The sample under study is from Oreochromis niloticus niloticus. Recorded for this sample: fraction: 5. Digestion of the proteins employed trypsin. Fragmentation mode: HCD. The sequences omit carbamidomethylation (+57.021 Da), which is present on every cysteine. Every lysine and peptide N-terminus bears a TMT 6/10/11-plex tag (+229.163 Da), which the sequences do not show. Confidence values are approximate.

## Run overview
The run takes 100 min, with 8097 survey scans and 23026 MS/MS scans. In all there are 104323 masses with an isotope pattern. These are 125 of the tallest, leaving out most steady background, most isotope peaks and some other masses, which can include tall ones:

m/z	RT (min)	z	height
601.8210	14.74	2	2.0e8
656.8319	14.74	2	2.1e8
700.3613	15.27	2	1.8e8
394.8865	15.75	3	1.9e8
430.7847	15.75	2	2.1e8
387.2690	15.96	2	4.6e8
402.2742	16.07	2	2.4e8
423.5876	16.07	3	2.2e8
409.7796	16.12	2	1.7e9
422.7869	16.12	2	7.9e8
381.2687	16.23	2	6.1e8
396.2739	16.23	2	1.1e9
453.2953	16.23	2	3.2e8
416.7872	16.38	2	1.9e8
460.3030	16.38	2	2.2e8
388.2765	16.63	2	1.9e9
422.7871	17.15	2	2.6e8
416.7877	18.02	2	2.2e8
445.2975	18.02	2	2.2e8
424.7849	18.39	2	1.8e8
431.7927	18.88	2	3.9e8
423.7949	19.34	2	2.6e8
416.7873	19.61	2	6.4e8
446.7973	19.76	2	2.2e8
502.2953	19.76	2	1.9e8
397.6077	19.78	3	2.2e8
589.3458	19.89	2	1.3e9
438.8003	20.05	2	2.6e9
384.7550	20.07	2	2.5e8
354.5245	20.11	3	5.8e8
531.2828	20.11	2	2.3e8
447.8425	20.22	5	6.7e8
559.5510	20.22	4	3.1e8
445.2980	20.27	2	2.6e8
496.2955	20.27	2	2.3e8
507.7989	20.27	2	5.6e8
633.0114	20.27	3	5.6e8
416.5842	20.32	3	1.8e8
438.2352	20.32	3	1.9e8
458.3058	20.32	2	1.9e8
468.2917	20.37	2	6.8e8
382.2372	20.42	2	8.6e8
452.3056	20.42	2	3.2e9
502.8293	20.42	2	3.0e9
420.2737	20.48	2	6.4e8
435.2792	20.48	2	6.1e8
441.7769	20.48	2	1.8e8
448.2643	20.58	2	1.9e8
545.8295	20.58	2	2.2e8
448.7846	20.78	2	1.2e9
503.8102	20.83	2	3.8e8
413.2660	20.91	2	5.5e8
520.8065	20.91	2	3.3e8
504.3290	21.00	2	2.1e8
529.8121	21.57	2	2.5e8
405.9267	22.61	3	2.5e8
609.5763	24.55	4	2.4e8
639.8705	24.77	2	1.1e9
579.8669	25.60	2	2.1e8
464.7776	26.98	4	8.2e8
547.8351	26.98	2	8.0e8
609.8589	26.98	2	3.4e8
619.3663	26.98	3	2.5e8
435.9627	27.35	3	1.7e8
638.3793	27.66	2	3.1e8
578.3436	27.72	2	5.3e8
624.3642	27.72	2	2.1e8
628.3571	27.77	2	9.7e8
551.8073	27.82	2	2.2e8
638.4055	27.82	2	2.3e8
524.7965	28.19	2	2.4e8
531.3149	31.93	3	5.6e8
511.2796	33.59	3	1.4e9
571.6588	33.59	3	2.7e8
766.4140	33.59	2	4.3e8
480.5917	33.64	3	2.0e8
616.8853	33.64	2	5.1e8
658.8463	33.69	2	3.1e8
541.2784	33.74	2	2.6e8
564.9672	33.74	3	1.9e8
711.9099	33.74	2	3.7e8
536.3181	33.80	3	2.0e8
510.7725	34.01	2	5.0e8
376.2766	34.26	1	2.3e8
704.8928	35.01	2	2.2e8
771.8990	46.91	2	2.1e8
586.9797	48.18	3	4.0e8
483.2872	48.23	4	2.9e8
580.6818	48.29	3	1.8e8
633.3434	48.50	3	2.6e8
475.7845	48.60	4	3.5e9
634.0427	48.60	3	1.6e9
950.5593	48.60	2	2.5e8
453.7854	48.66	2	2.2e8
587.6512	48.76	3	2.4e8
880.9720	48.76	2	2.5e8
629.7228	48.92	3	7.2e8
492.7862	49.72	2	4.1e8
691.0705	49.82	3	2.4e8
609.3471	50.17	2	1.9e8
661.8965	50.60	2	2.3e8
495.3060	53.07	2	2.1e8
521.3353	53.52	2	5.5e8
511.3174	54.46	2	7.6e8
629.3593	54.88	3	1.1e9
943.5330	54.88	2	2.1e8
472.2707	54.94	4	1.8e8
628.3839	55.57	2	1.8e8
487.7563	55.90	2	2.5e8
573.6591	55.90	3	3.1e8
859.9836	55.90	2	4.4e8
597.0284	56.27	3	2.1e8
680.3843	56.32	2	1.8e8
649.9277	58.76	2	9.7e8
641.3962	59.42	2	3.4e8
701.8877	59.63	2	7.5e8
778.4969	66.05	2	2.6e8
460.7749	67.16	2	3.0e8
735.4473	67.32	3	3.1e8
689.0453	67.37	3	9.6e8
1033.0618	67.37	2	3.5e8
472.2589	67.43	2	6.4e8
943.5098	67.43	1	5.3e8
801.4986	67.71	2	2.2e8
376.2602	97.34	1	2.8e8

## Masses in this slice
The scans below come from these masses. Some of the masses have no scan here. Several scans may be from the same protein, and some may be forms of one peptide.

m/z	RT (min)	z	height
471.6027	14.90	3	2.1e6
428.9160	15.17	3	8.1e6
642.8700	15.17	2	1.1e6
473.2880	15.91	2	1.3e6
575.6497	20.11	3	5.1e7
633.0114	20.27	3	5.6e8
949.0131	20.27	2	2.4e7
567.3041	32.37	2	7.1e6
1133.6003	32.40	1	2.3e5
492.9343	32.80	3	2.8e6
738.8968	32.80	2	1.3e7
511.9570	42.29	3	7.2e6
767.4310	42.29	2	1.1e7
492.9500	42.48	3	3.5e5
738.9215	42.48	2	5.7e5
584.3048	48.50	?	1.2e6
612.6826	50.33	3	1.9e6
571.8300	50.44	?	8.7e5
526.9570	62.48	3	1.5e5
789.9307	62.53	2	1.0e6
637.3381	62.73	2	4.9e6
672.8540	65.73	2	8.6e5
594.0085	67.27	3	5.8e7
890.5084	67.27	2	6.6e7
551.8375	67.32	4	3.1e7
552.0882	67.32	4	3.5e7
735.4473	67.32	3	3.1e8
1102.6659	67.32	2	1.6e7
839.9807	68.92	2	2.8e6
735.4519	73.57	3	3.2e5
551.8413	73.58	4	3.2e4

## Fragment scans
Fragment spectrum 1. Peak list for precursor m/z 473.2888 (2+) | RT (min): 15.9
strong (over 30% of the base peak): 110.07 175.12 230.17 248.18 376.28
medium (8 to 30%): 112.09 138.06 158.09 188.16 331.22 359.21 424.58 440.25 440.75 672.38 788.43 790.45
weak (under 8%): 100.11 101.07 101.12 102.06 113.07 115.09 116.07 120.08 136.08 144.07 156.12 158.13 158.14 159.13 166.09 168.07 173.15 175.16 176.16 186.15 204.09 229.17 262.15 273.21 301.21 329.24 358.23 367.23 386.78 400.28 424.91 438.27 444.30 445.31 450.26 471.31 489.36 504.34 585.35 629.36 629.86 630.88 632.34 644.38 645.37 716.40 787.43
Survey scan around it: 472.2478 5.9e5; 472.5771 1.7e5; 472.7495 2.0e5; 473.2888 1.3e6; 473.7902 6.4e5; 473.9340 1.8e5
Interpretation: AVANSVR (prob. 60%)
Matched peaks:
175.12,y1
645.37,y6
301.21,b1
400.28,b2
471.31,b3
585.35,b4
672.38,b5
158.09,y1-NH3
273.21,a1
112.09,immonium R-NH3
230.17,cleaved tag

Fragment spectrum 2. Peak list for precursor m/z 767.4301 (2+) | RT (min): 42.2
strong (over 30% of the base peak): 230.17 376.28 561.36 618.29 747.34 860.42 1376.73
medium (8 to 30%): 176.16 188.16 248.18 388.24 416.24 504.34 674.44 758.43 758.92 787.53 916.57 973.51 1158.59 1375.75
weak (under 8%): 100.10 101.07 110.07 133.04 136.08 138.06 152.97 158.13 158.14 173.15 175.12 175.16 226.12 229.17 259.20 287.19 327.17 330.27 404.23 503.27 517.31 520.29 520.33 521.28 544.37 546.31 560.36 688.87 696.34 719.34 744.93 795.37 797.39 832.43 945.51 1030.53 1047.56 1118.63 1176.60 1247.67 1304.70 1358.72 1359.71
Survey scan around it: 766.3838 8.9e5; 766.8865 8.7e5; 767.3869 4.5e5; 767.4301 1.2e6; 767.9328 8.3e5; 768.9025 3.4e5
Interpretation: GESDELIGQK (prob. 99%)
Matched peaks:
376.28,y1
504.34,y2
561.36,y3
674.44,y4
787.53,y5
916.57,y6
1118.63,y8
1247.67,y9
287.19,b1
416.24,b2
503.27,b3
618.29,b4
747.34,b5
860.42,b6
973.51,b7
1030.53,b8
1158.59,b9
259.20,a1
388.24,a2
719.34,a5
832.43,a6
945.51,a7
758.43,prec-H2O++
758.92,prec-NH3++
101.07,immonium Q
230.17,cleaved tag

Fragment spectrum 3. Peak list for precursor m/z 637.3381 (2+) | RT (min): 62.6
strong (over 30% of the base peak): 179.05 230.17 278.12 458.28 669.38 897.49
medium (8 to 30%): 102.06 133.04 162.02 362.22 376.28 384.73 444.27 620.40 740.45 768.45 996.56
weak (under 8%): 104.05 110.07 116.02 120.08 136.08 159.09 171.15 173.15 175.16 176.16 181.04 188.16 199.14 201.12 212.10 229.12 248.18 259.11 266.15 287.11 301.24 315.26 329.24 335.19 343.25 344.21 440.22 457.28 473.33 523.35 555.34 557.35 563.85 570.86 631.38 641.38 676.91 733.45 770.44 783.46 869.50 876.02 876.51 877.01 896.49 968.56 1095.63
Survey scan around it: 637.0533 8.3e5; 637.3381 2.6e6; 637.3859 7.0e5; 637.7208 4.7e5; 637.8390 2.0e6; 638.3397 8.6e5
Interpretation: LDPNVEVVC (prob. 99%)
Matched peaks:
179.05,y1
278.12,y2
343.25,b1
458.28,b2
555.34,b3
669.38,b4
768.45,b5
897.49,b6
996.56,b7
1095.63,b8
315.26,a1
641.38,a4
740.45,a5
869.50,a6
968.56,a7
171.15,internal VV-CO
199.14,internal VV
201.12,internal VE-CO
212.10,internal PN
229.12,internal VE
440.22,internal PNVE
102.06,immonium E
133.04,immonium C(cam)
230.17,cleaved tag

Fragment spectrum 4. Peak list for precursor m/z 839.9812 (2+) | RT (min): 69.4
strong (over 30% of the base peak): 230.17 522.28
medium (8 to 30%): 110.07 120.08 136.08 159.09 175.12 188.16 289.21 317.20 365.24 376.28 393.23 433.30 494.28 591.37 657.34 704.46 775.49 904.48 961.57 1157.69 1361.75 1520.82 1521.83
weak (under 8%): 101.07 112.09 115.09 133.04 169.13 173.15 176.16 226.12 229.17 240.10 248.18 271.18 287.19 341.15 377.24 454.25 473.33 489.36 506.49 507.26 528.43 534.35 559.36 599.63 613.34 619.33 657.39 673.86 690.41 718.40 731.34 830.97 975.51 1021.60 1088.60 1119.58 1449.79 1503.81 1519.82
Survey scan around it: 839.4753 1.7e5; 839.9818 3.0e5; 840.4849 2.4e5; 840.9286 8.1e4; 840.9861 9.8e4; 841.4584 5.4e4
Interpretation: YEPVWAIGTGK (prob. 99%)
Matched peaks:
376.28,y1
433.30,y2
534.35,y3
591.37,y4
704.46,y5
775.49,y6
961.57,y7
1157.69,y9
393.23,b1
522.28,b2
619.33,b3
718.40,b4
904.48,b5
975.51,b6
1088.60,b7
365.24,a1
494.28,a2
690.41,a4
830.97,prec-H2O++
454.25,internal PVWA
136.08,immonium Y
159.09,immonium W
230.17,cleaved tag

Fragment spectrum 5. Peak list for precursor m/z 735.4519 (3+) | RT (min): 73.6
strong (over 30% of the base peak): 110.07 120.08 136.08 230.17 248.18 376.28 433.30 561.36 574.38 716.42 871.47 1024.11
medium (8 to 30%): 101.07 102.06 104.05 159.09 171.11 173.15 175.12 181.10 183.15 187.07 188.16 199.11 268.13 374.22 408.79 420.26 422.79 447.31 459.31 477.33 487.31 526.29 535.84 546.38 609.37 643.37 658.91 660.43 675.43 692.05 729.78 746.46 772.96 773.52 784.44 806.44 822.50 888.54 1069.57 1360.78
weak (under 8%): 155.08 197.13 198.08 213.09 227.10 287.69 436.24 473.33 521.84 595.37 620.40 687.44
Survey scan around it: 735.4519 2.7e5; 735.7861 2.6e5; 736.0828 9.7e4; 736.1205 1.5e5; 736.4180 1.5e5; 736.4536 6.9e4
Interpretation: GSLKPEFVDIVNAK (prob. 99%)
Matched peaks:
376.28,y1
447.31,y2
561.36,y3
660.43,y4
773.52,y5
888.54,y6
1360.78,y10
374.22,b2
487.31,b3
422.79,b4++
535.84,b6++
609.37,b7++
658.91,b8++
716.42,b9++
772.96,b10++
822.50,b11++
459.31,a3
729.78,prec-NH3+++
102.06,immonium E
120.08,immonium F
230.17,cleaved tag

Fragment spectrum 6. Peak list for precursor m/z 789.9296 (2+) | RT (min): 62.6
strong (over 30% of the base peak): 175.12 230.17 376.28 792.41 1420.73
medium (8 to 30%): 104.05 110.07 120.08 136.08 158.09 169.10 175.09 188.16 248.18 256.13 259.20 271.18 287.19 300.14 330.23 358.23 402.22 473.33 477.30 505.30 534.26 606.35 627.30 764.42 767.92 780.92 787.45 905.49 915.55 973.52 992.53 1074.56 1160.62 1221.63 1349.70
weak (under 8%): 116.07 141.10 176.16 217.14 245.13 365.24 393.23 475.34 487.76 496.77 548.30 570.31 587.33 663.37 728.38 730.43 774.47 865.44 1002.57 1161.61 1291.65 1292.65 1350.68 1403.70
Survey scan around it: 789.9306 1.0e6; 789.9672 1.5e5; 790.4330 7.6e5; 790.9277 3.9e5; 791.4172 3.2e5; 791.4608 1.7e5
Interpretation: GAFTGEISPAMIR (prob. 99%)
Matched peaks:
175.12,y1
587.33,y5
787.45,y7
973.52,y9
1074.56,y10
1221.63,y11
287.19,b1
358.23,b2
505.30,b3
606.35,b4
663.37,b5
792.41,b6
905.49,b7
992.53,b8
1160.62,b10
1291.65,b11
158.09,y1-NH3
271.18,y2-NH3
402.22,y3-NH3
570.31,y5-NH3
259.20,a1
330.23,a2
477.30,a3
764.42,a6
780.92,prec-H2O++
141.10,internal PA-CO
169.10,internal PA
217.14,internal MI-CO
245.13,internal MI
256.13,internal SPA
300.14,internal PAM
104.05,immonium M
120.08,immonium F
230.17,cleaved tag
1292.65,b11 M+1

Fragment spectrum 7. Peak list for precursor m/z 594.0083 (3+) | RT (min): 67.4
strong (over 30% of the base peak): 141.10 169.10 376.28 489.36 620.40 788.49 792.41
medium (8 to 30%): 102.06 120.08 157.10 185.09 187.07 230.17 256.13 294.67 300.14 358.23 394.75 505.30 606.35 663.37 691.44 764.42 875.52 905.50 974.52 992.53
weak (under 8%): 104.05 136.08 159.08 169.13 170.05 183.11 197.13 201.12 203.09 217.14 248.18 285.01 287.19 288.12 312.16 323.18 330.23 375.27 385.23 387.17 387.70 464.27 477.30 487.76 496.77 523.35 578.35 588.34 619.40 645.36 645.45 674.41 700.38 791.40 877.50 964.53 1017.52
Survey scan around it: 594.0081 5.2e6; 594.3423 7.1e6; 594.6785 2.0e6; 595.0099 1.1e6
Interpretation: GAFTGEISPAMIK (prob. 99%)
Matched peaks:
376.28,y1
489.36,y2
620.40,y3
691.44,y4
788.49,y5
394.75,y5++
875.52,y6
287.19,b1
358.23,b2
505.30,b3
606.35,b4
663.37,b5
792.41,b6
905.50,b7
992.53,b8
674.41,y4-NH3
645.36,b5-H2O
974.52,b8-H2O
330.23,a2
477.30,a3
578.35,a4
764.42,a6
877.50,a7
964.53,a8
588.34,prec-NH3+++
141.10,internal PA-CO
157.10,internal SP-CO
159.08,internal TG
169.10,internal PA
183.11,internal IS-H2O
185.09,internal SP
187.07,internal GE
201.12,internal IS
203.09,internal AM
256.13,internal SPA
288.12,internal TGE
300.14,internal PAM
387.17,internal SPAM
102.06,immonium E
104.05,immonium M
120.08,immonium F
230.17,cleaved tag

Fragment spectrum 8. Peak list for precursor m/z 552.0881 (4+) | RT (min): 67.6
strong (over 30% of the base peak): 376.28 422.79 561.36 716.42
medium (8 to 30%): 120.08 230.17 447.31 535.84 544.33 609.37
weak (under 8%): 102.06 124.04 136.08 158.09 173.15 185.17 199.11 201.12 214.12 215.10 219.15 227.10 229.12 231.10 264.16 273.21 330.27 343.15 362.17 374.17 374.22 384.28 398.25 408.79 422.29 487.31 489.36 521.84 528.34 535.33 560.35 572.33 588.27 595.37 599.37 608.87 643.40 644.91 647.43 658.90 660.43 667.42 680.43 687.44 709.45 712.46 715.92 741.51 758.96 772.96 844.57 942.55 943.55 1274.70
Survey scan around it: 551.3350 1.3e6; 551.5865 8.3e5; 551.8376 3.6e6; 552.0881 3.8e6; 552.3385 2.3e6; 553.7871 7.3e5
Interpretation: GSLKPEFVDIVNAK with an M+1 precursor (prob. 99%)
Matched peaks:
376.28,y1
447.31,y2
561.36,y3
660.43,y4
374.22,b2
487.31,b3
844.57,b4
422.79,b4++
535.84,b6++
609.37,b7++
658.90,b8++
716.42,b9++
772.96,b10++
544.33,y3-NH3
643.40,y4-NH3
199.11,internal PE-CO
201.12,internal SL
214.12,internal VN
215.10,internal VD
227.10,internal PE
229.12,internal DI
362.17,internal FVD
374.17,internal PEF
588.27,internal PEFVD
102.06,immonium E
120.08,immonium F
230.17,cleaved tag

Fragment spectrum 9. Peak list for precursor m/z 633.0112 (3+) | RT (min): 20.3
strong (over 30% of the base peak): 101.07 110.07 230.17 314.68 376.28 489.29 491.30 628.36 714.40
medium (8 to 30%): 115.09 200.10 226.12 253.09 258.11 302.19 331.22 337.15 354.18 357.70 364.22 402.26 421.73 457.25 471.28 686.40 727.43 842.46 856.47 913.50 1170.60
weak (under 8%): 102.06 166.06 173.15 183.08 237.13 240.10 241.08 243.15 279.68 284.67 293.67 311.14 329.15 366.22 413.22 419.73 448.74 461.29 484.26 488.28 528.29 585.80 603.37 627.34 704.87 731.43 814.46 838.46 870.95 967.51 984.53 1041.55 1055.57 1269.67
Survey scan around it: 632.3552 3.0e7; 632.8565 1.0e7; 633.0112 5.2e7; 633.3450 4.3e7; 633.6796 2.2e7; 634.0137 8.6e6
Interpretation: TASPQQAQEVHDK (prob. 99%)
Matched peaks:
376.28,y1
491.30,y2
628.36,y3
314.68,y3++
727.43,y4
364.22,y4++
856.47,y5
984.53,y6
1055.57,y7
528.29,y7++
704.87,y10++
331.22,b1
402.26,b2
489.29,b3
714.40,b5
842.46,b6
913.50,b7
1041.55,b8
1170.60,b9
1269.67,b10
838.46,y5-H2O
419.73,y5-H2O++
967.51,y6-NH3
484.26,y6-NH3++
471.28,b3-H2O
461.29,a3
686.40,a5
814.46,a6
627.34,prec-NH3+++
200.10,internal QA
226.12,internal PQ
237.13,internal VH
240.10,internal QE-H2O
253.09,internal HD
258.11,internal QE
311.14,internal AQE-H2O
329.15,internal AQE
354.18,internal PQQ
101.07,immonium Q
102.06,immonium E
110.07,immonium H
230.17,cleaved tag

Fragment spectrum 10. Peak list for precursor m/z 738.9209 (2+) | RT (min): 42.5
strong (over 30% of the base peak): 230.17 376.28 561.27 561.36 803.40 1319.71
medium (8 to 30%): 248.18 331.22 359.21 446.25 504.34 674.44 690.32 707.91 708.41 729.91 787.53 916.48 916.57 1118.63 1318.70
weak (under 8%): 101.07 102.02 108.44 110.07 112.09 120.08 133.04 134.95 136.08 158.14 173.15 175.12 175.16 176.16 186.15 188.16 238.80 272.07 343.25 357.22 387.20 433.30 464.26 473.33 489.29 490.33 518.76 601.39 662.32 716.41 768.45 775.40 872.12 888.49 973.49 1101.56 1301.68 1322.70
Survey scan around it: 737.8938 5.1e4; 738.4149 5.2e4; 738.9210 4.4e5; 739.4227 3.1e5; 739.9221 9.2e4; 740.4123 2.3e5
Against scan 2, the neutral mass is about 57.02 Da lighter. Recurring here: scan 2's y1, y2, y3, y4, y5, y6 and y8. Moved by the same mass: that scan's b2 to 359.21 (b1 here), b3 to 446.25 (b2 here), b4 to 561.27 (b3 here), b5 to 690.32 (b4 here), b6 to 803.40 (b5 here).
Interpretation: ESDELIGQK (prob. 99%)
Matched peaks:
376.28,y1
504.34,y2
561.36,y3
674.44,y4
787.53,y5
916.57,y6
1118.63,y8
359.21,b1
446.25,b2
561.27,b3
690.32,b4
803.40,b5
916.48,b6
1101.56,b8
331.22,a1
662.32,a4
775.40,a5
888.49,a6
729.91,prec-H2O++
101.07,immonium Q
230.17,cleaved tag

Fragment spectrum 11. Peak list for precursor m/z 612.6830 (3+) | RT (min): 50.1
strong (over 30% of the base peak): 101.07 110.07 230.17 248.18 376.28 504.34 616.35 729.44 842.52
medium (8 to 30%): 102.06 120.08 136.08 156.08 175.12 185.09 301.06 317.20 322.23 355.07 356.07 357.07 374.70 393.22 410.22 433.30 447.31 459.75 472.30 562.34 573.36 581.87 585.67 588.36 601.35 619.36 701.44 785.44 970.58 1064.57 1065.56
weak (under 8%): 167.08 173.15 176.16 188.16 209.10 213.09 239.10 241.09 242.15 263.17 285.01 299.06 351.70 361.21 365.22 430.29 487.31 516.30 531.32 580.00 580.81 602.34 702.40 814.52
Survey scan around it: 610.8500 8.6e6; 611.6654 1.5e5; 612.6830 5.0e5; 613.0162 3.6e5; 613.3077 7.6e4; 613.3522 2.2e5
Interpretation: SLGELIQTM(+15.99)NGAK (prob. 99%)
Matched peaks:
376.28,y1
447.31,y2
504.34,y3
317.20,b1
430.29,b2
487.31,b3
616.35,b4
729.44,b5
842.52,b6
970.58,b7
601.35,y4-NH3
374.70,y5-NH3++
602.34,y9-NH3++
588.36,a4
701.44,a5
814.52,a6
101.07,immonium Q
102.06,immonium E
230.17,cleaved tag

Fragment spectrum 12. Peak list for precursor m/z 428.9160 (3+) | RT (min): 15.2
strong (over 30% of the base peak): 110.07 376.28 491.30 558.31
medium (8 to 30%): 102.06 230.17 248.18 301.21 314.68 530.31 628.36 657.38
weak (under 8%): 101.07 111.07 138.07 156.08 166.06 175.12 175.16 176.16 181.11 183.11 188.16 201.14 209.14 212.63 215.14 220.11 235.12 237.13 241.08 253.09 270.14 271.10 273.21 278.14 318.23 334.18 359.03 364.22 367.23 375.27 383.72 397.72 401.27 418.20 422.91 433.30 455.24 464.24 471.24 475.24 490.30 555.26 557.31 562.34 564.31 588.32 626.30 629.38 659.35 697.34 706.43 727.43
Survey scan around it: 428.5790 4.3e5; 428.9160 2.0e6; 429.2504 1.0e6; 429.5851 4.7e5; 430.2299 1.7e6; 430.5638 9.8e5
Against scan 9, this peptide measures about 612.29 Da lighter. Shared peaks include scan 9's y1, y2, y3, y3++, y4 and y4++. Moved by the same mass: that scan's b7 to 301.21 (b1 here), b9 to 558.31 (b3 here), b10 to 657.38 (b4 here).
Interpretation: AQEVHDK (prob. 95%)
Matched peaks:
376.28,y1
491.30,y2
628.36,y3
314.68,y3++
727.43,y4
364.22,y4++
301.21,b1
558.31,b3
657.38,b4
397.72,b5++
455.24,b6++
273.21,a1
401.27,a2
530.31,a3
629.38,a4
422.91,prec-H2O+++
209.14,internal VH-CO
237.13,internal VH
253.09,internal HD
101.07,immonium Q
102.06,immonium E
110.07,immonium H
230.17,cleaved tag

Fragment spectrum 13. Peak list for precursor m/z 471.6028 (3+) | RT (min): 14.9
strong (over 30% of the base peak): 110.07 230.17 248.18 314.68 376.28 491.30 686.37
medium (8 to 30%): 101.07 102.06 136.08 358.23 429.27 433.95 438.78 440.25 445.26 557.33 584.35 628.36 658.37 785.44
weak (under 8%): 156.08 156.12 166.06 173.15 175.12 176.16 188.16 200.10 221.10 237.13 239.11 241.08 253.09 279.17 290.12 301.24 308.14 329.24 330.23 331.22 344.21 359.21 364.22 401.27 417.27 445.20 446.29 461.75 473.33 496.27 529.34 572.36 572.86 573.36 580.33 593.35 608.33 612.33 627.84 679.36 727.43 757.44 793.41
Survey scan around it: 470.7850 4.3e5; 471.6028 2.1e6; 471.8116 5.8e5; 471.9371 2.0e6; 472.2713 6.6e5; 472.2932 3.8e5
Against scan 12, this peptide measures about 128.06 Da heavier. Shared peaks include that scan's y1, y2, y3, y3++, y4 and y4++. Shifted by that mass, divided by the ion's charge: scan 12's b1 to 429.27 (b2 here), b3 to 686.37 (b4 here), b4 to 785.44 (b5 here), b5++ to 461.75 (b6++ here).
Interpretation: QAQEVHDK (prob. 99%)
Matched peaks:
376.28,y1
491.30,y2
628.36,y3
314.68,y3++
727.43,y4
364.22,y4++
358.23,b1
429.27,b2
557.33,b3
686.37,b4
785.44,b5
461.75,b6++
330.23,a1
401.27,a2
658.37,a4
757.44,a5
200.10,internal AQ
237.13,internal VH
253.09,internal HD
101.07,immonium Q
102.06,immonium E
110.07,immonium H
230.17,cleaved tag

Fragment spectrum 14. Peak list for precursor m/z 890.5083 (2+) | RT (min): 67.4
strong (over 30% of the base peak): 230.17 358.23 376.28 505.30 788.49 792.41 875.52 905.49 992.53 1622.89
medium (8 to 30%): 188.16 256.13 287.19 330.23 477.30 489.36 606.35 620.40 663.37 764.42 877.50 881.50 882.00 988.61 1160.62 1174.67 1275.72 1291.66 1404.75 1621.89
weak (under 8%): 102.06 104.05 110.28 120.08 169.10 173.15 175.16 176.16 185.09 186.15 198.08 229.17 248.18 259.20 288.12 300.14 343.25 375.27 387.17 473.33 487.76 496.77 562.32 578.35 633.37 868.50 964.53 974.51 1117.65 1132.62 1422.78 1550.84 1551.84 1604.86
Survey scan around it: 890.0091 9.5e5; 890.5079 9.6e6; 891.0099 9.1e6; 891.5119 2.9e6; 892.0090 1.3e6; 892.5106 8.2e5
Same neutral mass as scan 7, at another charge and at about the same time. Shared peaks include that scan's b6, b7, b8, y1, y2, y3, y5 and y6.
Interpretation: GAFTGEISPAMIK (prob. 99%)
Matched peaks:
376.28,y1
489.36,y2
620.40,y3
788.49,y5
875.52,y6
988.61,y7
1117.65,y8
1174.67,y9
1275.72,y10
287.19,b1
358.23,b2
505.30,b3
606.35,b4
663.37,b5
792.41,b6
905.49,b7
992.53,b8
1160.62,b10
1291.66,b11
1404.75,b12
974.51,b8-H2O
259.20,a1
330.23,a2
477.30,a3
578.35,a4
764.42,a6
877.50,a7
964.53,a8
1132.62,a10
881.50,prec-H2O++
882.00,prec-NH3++
169.10,internal PA
185.09,internal SP
256.13,internal SPA
288.12,internal TGE
300.14,internal PAM
387.17,internal SPAM
102.06,immonium E
104.05,immonium M
120.08,immonium F
230.17,cleaved tag

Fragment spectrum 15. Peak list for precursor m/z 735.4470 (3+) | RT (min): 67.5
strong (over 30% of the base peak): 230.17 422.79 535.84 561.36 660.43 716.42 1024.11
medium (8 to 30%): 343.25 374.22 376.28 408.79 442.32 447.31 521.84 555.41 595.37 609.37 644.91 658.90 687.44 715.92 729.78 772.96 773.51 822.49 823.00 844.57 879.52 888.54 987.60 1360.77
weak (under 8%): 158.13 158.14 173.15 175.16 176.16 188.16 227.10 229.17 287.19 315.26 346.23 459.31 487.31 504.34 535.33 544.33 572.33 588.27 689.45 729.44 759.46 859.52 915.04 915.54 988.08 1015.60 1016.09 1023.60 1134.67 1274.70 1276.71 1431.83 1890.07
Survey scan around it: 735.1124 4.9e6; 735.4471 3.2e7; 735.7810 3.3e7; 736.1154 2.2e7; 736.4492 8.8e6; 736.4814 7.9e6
Same precursor as scan 5, but 6 min earlier. The peaks in common include scan 5's b11++, y1, y2, y3, y4, y5, y6 and y10.
Interpretation: GSLKPEFVDIVNAK (prob. 99%)
Matched peaks:
376.28,y1
447.31,y2
561.36,y3
660.43,y4
773.51,y5
888.54,y6
987.60,y7
1134.67,y8
1360.77,y10
859.52,y11++
287.19,b1
374.22,b2
487.31,b3
844.57,b4
422.79,b4++
535.84,b6++
609.37,b7++
658.90,b8++
1431.83,b9
716.42,b9++
772.96,b10++
822.49,b11++
879.52,b12++
915.04,b13++
544.33,y3-NH3
346.23,a2
459.31,a3
729.44,prec-H2O+++
729.78,prec-NH3+++
227.10,internal PE
588.27,internal PEFVD
230.17,cleaved tag
823.00,b11++ M+1
915.54,b13++ M+1

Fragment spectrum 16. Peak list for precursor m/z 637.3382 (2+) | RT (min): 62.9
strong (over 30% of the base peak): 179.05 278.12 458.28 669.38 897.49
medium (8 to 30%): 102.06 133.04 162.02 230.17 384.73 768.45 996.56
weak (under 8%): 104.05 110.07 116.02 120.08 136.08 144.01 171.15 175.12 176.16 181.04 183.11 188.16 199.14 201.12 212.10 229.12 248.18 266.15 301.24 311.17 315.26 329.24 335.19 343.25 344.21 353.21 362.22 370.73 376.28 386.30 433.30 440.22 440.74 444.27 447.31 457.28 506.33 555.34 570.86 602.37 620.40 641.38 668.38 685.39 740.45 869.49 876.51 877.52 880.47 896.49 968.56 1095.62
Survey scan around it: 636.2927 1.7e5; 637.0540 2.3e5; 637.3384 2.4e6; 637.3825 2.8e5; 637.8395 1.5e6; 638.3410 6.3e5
The same precursor as scan 3 and at about the same time. Shared peaks include scan 3's b3, b4, b5, b6, b7, b8, y1 and y2.
Interpretation: LDPNVEVVC (prob. 99%)
Matched peaks:
179.05,y1
278.12,y2
343.25,b1
458.28,b2
555.34,b3
669.38,b4
768.45,b5
897.49,b6
996.56,b7
1095.62,b8
880.47,b6-NH3
315.26,a1
641.38,a4
740.45,a5
869.49,a6
968.56,a7
171.15,internal VV-CO
199.14,internal VV
201.12,internal VE-CO
212.10,internal PN
229.12,internal VE
311.17,internal PNV
440.22,internal PNVE
102.06,immonium E
133.04,immonium C(cam)
230.17,cleaved tag

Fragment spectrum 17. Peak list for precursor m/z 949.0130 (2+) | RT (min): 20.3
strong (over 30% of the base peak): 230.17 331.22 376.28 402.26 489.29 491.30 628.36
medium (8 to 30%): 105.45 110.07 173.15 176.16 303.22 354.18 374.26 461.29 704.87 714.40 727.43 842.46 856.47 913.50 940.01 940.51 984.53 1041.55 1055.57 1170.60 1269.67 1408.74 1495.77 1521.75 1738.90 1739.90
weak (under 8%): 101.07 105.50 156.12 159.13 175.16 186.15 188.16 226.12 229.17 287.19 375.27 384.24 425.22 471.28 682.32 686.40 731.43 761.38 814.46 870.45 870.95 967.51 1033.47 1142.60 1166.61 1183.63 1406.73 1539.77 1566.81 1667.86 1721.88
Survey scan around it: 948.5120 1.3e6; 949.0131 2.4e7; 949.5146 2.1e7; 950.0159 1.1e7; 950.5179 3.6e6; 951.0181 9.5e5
The same neutral mass as scan 9, in a different charge state and at about the same time. Recurring here: that scan's y1, y2, y3, y4, y5, y6, y7 and y10++.
Interpretation: TASPQQAQEVHDK (prob. 99%)
Matched peaks:
376.28,y1
491.30,y2
628.36,y3
727.43,y4
856.47,y5
984.53,y6
1055.57,y7
1183.63,y8
1408.74,y10
704.87,y10++
1495.77,y11
1566.81,y12
331.22,b1
402.26,b2
489.29,b3
714.40,b5
842.46,b6
913.50,b7
1041.55,b8
1170.60,b9
1269.67,b10
1406.73,b11
1521.75,b12
761.38,b12++
967.51,y6-NH3
1166.61,y8-NH3
384.24,b2-H2O
471.28,b3-H2O
303.22,a1
374.26,a2
461.29,a3
686.40,a5
814.46,a6
1142.60,a9
940.01,prec-H2O++
940.51,prec-NH3++
226.12,internal PQ
354.18,internal PQQ
425.22,internal PQQA
682.32,internal PQQAQE
101.07,immonium Q
110.07,immonium H
230.17,cleaved tag

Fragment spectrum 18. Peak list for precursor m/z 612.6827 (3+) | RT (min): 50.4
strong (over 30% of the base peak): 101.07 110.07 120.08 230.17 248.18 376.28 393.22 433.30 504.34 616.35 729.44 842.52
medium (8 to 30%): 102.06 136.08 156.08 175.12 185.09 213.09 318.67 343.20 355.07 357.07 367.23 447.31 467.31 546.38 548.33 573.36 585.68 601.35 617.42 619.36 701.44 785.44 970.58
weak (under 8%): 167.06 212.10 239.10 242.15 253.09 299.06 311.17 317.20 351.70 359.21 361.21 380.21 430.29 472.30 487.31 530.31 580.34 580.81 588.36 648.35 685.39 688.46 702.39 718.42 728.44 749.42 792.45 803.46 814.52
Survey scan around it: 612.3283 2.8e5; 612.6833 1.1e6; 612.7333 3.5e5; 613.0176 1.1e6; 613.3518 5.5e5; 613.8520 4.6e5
The same precursor as scan 11 and at about the same time. The peaks in common include scan 11's b3, b4, b5, b6, b7, y1, y2 and y3.
Interpretation: SLGELIQTM(+15.99)NGAK (prob. 99%)
Matched peaks:
376.28,y1
447.31,y2
504.34,y3
317.20,b1
430.29,b2
487.31,b3
616.35,b4
729.44,b5
842.52,b6
970.58,b7
601.35,y4-NH3
588.36,a4
701.44,a5
814.52,a6
343.20,internal IQT
101.07,immonium Q
102.06,immonium E
230.17,cleaved tag

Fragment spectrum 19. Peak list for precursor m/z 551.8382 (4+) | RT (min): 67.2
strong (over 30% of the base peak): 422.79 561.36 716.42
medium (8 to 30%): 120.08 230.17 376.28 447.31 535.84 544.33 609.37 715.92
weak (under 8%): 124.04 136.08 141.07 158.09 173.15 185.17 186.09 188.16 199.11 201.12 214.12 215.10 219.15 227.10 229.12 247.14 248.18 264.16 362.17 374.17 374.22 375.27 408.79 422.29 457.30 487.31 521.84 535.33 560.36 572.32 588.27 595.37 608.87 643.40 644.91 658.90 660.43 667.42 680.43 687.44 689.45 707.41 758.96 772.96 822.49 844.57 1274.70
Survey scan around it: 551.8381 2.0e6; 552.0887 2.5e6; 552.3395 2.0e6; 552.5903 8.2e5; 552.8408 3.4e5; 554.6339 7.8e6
The same neutral mass as scan 15, at another charge and at about the same time. The peaks in common include that scan's b8++, b9++, b10++, b11++, y1, y2, y3 and y4.
Interpretation: GSLKPEFVDIVNAK (prob. 99%)
Matched peaks:
376.28,y1
447.31,y2
561.36,y3
660.43,y4
374.22,b2
487.31,b3
844.57,b4
422.79,b4++
535.84,b6++
609.37,b7++
658.90,b8++
716.42,b9++
772.96,b10++
822.49,b11++
544.33,y3-NH3
643.40,y4-NH3
707.41,b9-H2O++
158.09,internal NA-CO
186.09,internal NA
199.11,internal PE-CO
201.12,internal SL
214.12,internal VN
215.10,internal VD
219.15,internal FV-CO
227.10,internal PE
229.12,internal DI
247.14,internal FV
362.17,internal FVD
374.17,internal PEF
588.27,internal PEFVD
120.08,immonium F
230.17,cleaved tag

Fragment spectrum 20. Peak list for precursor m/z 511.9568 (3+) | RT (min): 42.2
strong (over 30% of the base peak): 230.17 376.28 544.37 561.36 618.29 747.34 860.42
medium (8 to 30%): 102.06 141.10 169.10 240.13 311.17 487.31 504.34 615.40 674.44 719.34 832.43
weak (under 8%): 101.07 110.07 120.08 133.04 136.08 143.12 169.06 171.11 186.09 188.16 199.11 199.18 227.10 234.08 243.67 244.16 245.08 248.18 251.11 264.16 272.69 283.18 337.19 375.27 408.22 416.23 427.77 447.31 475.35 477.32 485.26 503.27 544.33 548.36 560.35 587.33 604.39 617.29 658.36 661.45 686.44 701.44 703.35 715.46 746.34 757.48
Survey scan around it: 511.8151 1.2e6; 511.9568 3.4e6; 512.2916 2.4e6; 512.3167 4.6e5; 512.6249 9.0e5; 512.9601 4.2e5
Same neutral mass as scan 2, in a different charge state and at about the same time. Shared peaks include that scan's b3, b4, b5, b6, y1, y2, y3 and y4.
Interpretation: GESDELIGQK (prob. 99%)
Matched peaks:
376.28,y1
504.34,y2
561.36,y3
674.44,y4
416.23,b2
503.27,b3
618.29,b4
747.34,b5
860.42,b6
487.31,y2-NH3
244.16,y2-NH3++
544.33,y3-NH3
485.26,b3-H2O
719.34,a5
832.43,a6
143.12,internal IG-CO
171.11,internal IG
186.09,internal GQ
245.08,internal DE
101.07,immonium Q
102.06,immonium E
230.17,cleaved tag

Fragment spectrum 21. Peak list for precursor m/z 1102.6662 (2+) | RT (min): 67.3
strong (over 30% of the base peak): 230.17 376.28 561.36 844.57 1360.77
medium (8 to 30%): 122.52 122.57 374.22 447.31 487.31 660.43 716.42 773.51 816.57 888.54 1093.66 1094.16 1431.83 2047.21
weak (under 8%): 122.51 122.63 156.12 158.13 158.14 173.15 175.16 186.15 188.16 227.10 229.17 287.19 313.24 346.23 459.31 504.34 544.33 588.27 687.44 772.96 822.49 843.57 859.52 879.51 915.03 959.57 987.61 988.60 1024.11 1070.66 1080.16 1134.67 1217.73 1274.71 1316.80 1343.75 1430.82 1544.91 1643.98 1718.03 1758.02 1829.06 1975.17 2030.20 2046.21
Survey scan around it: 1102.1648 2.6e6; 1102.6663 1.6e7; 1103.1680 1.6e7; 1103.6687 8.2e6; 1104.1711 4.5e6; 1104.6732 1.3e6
Same neutral mass as scan 15, in a different charge state and at about the same time. Shared peaks include scan 15's y3, y4, y5, y6, y7, y8, y10 and y11++.
Interpretation: GSLKPEFVDIVNAK (prob. 99%)
Matched peaks:
376.28,y1
447.31,y2
561.36,y3
660.43,y4
773.51,y5
888.54,y6
987.61,y7
1134.67,y8
1360.77,y10
1718.03,y11
859.52,y11++
959.57,y13++
287.19,b1
374.22,b2
487.31,b3
844.57,b4
1070.66,b6
1217.73,b7
1316.80,b8
1431.83,b9
716.42,b9++
1544.91,b10
772.96,b10++
1643.98,b11
822.49,b11++
1758.02,b12
879.51,b12++
1829.06,b13
915.03,b13++
544.33,y3-NH3
1343.75,y10-NH3
346.23,a2
459.31,a3
816.57,a4
1093.66,prec-H2O++
1094.16,prec-NH3++
227.10,internal PE
588.27,internal PEFVD
230.17,cleaved tag

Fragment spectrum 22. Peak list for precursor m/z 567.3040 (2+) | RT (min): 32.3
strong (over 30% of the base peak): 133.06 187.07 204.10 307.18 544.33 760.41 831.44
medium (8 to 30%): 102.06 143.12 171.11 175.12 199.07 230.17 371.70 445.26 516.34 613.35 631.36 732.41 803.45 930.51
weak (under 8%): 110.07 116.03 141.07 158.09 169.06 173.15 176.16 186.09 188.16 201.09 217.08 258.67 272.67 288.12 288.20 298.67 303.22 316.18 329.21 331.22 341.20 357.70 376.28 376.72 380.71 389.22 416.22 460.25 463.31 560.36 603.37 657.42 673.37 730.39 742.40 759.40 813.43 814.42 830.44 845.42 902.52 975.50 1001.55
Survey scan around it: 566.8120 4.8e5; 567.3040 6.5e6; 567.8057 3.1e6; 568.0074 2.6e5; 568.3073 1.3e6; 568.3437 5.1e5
Interpretation: TNVSEAVAN (prob. 99%)
Matched peaks:
133.06,y1
204.10,y2
331.22,b1
445.26,b2
544.33,b3
631.36,b4
760.41,b5
831.44,b6
930.51,b7
1001.55,b8
116.03,y1-NH3
186.09,y2-H2O
187.07,y2-NH3
613.35,b4-H2O
742.40,b5-H2O
813.43,b6-H2O
814.42,b6-NH3
303.22,a1
516.34,a3
603.37,a4
732.41,a5
803.45,a6
902.52,a7
143.12,internal AV-CO
171.11,internal AV
199.07,internal SE-H2O
201.09,internal EA
217.08,internal SE
288.12,internal SEA
102.06,immonium E
230.17,cleaved tag

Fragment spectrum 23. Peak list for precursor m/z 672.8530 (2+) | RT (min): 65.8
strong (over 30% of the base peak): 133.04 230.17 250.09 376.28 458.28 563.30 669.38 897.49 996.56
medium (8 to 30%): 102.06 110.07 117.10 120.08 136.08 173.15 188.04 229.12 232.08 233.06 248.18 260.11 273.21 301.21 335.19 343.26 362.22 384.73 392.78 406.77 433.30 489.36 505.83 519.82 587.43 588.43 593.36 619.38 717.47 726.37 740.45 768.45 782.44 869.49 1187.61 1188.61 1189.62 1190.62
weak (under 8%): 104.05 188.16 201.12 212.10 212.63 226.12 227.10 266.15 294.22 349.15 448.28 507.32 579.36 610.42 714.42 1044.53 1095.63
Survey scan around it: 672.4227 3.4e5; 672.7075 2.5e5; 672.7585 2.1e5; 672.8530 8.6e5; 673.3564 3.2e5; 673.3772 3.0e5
Relative to scan 16, this peptide measures about 71.03 Da heavier. Recurring here: scan 16's b1, b2, b4, b5, b6, b7 and b8. Shifted by that mass: that scan's y1 to 250.09 (y2 here), y2 to 349.15 (y3 here).
Interpretation: LDPNVEVVCA (prob. 90%)
Matched peaks:
250.09,y2
349.15,y3
343.26,b1
458.28,b2
669.38,b4
768.45,b5
897.49,b6
996.56,b7
1095.63,b8
232.08,y2-H2O
740.45,a5
869.49,a6
102.06,immonium E
133.04,immonium C(cam)
230.17,cleaved tag

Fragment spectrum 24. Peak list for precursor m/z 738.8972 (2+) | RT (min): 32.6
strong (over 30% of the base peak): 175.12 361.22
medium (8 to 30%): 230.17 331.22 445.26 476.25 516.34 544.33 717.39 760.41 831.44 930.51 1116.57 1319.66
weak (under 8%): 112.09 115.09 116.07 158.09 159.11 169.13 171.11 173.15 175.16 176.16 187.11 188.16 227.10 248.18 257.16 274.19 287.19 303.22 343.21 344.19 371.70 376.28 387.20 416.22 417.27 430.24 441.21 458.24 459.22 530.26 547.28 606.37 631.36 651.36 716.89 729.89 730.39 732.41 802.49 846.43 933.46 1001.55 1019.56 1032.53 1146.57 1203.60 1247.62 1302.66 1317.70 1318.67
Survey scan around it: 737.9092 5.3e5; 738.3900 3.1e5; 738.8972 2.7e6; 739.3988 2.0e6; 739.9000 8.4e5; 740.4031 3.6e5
Against scan 22, the neutral mass is about 343.19 Da heavier. Recurring here: that scan's b1, b2, b3, b4, b5, b6, b7 and b8. Shifted by that mass: that scan's y1 to 476.25 (y4 here), y2 to 547.28 (y5 here).
Interpretation: TNVSEAVAN(+0.98)SVR (prob. 99%)
Matched peaks:
175.12,y1
274.19,y2
361.22,y3
476.25,y4
547.28,y5
717.39,y7
846.43,y8
933.46,y9
1032.53,y10
1146.57,y11
331.22,b1
445.26,b2
544.33,b3
631.36,b4
760.41,b5
831.44,b6
930.51,b7
1001.55,b8
1116.57,b9
1203.60,b10
158.09,y1-NH3
257.16,y2-NH3
343.21,y3-H2O
344.19,y3-NH3
458.24,y4-H2O
459.22,y4-NH3
530.26,y5-NH3
303.22,a1
417.27,a2
516.34,a3
732.41,a5
729.89,prec-H2O++
730.39,prec-NH3++
159.11,internal VS-CO
171.11,internal AV
187.11,internal VS
112.09,immonium R-NH3
230.17,cleaved tag

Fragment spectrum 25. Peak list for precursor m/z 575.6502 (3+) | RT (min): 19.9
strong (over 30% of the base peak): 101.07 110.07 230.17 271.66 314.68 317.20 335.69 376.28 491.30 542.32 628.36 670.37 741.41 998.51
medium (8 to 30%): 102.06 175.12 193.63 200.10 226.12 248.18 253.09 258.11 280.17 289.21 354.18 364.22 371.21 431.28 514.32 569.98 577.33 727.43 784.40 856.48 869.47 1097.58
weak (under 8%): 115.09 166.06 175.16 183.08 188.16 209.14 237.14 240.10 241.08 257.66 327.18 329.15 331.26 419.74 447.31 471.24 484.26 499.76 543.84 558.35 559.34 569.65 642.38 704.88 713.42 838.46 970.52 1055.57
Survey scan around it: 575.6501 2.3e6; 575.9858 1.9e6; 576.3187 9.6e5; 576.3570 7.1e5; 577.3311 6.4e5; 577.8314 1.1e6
Relative to scan 17, this peptide measures about 172.08 Da lighter. Shared peaks include scan 17's y1, y2, y3, y4, y5, y7 and y10++. Shifted by that mass: scan 17's b3 to 317.20 (b1 here), b5 to 542.32 (b3 here), b6 to 670.37 (b4 here), b7 to 741.41 (b5 here), b8 to 869.47 (b6 here).
Interpretation: SPQQAQEVHDK (prob. 99%)
Matched peaks:
376.28,y1
491.30,y2
628.36,y3
314.68,y3++
727.43,y4
364.22,y4++
856.48,y5
1055.57,y7
704.88,y10++
317.20,b1
542.32,b3
670.37,b4
741.41,b5
869.47,b6
998.51,b7
1097.58,b8
838.46,y5-H2O
419.74,y5-H2O++
484.26,y6-NH3++
289.21,a1
514.32,a3
642.38,a4
713.42,a5
970.52,a7
569.65,prec-H2O+++
569.98,prec-NH3+++
200.10,internal QA
209.14,internal VH-CO
226.12,internal PQ
237.14,internal VH
240.10,internal QE-H2O
253.09,internal HD
258.11,internal QE
329.15,internal AQE
354.18,internal PQQ
101.07,immonium Q
102.06,immonium E
110.07,immonium H
230.17,cleaved tag

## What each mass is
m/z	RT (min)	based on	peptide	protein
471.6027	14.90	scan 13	QAQEVHDK	TPI1
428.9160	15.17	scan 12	AQEVHDK	TPI1
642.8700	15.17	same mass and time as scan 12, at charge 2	AQEVHDK	TPI1
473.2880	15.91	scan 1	AVANSVR (uncertain)	TPI1, if the peptide is right
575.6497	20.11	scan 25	SPQQAQEVHDK	TPI1
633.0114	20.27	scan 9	TASPQQAQEVHDK	TPI1
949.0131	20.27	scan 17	TASPQQAQEVHDK	TPI1
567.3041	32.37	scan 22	TNVSEAVAN	TPI1
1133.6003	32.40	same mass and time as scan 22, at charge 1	TNVSEAVAN	TPI1
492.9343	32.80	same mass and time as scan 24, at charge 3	TNVSEAVAN(+0.98)SVR	TPI1
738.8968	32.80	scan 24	TNVSEAVAN(+0.98)SVR	TPI1
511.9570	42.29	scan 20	GESDELIGQK	TPI1
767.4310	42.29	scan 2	GESDELIGQK	TPI1
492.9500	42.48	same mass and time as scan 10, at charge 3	ESDELIGQK	TPI1
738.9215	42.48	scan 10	ESDELIGQK	TPI1
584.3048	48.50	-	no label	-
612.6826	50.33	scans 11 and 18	SLGELIQTM(+15.99)NGAK	a variant or close relative of TPI1
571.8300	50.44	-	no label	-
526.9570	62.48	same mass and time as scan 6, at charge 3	GAFTGEISPAMIR	a variant or close relative of TPI1
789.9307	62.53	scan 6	GAFTGEISPAMIR	a variant or close relative of TPI1
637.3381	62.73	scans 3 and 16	LDPNVEVVC	TPI1
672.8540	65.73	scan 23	LDPNVEVVCA	TPI1
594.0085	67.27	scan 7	GAFTGEISPAMIK	a variant or close relative of TPI1
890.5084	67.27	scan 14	GAFTGEISPAMIK	a variant or close relative of TPI1
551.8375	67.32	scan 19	GSLKPEFVDIVNAK	a variant or close relative of TPI1
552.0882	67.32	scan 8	GSLKPEFVDIVNAK with an M+1 precursor	a variant or close relative of TPI1
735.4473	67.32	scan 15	GSLKPEFVDIVNAK	a variant or close relative of TPI1
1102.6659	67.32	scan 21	GSLKPEFVDIVNAK	a variant or close relative of TPI1
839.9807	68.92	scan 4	YEPVWAIGTGK	TPI1
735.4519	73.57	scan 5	GSLKPEFVDIVNAK	a variant or close relative of TPI1
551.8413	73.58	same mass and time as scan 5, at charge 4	GSLKPEFVDIVNAK	a variant or close relative of TPI1

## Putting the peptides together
- Scans 2, 3, 4, 5, 6, 7, 8, 9, 10, 11, 12, 13, 14, 15, 16, 17, 18, 19, 20, 21, 22, 23, 24 and 25: 15 peptides of Triosephosphate isomerase (TPI1, A0A669F7U7) or of its close relatives. Scan 1 may belong here too.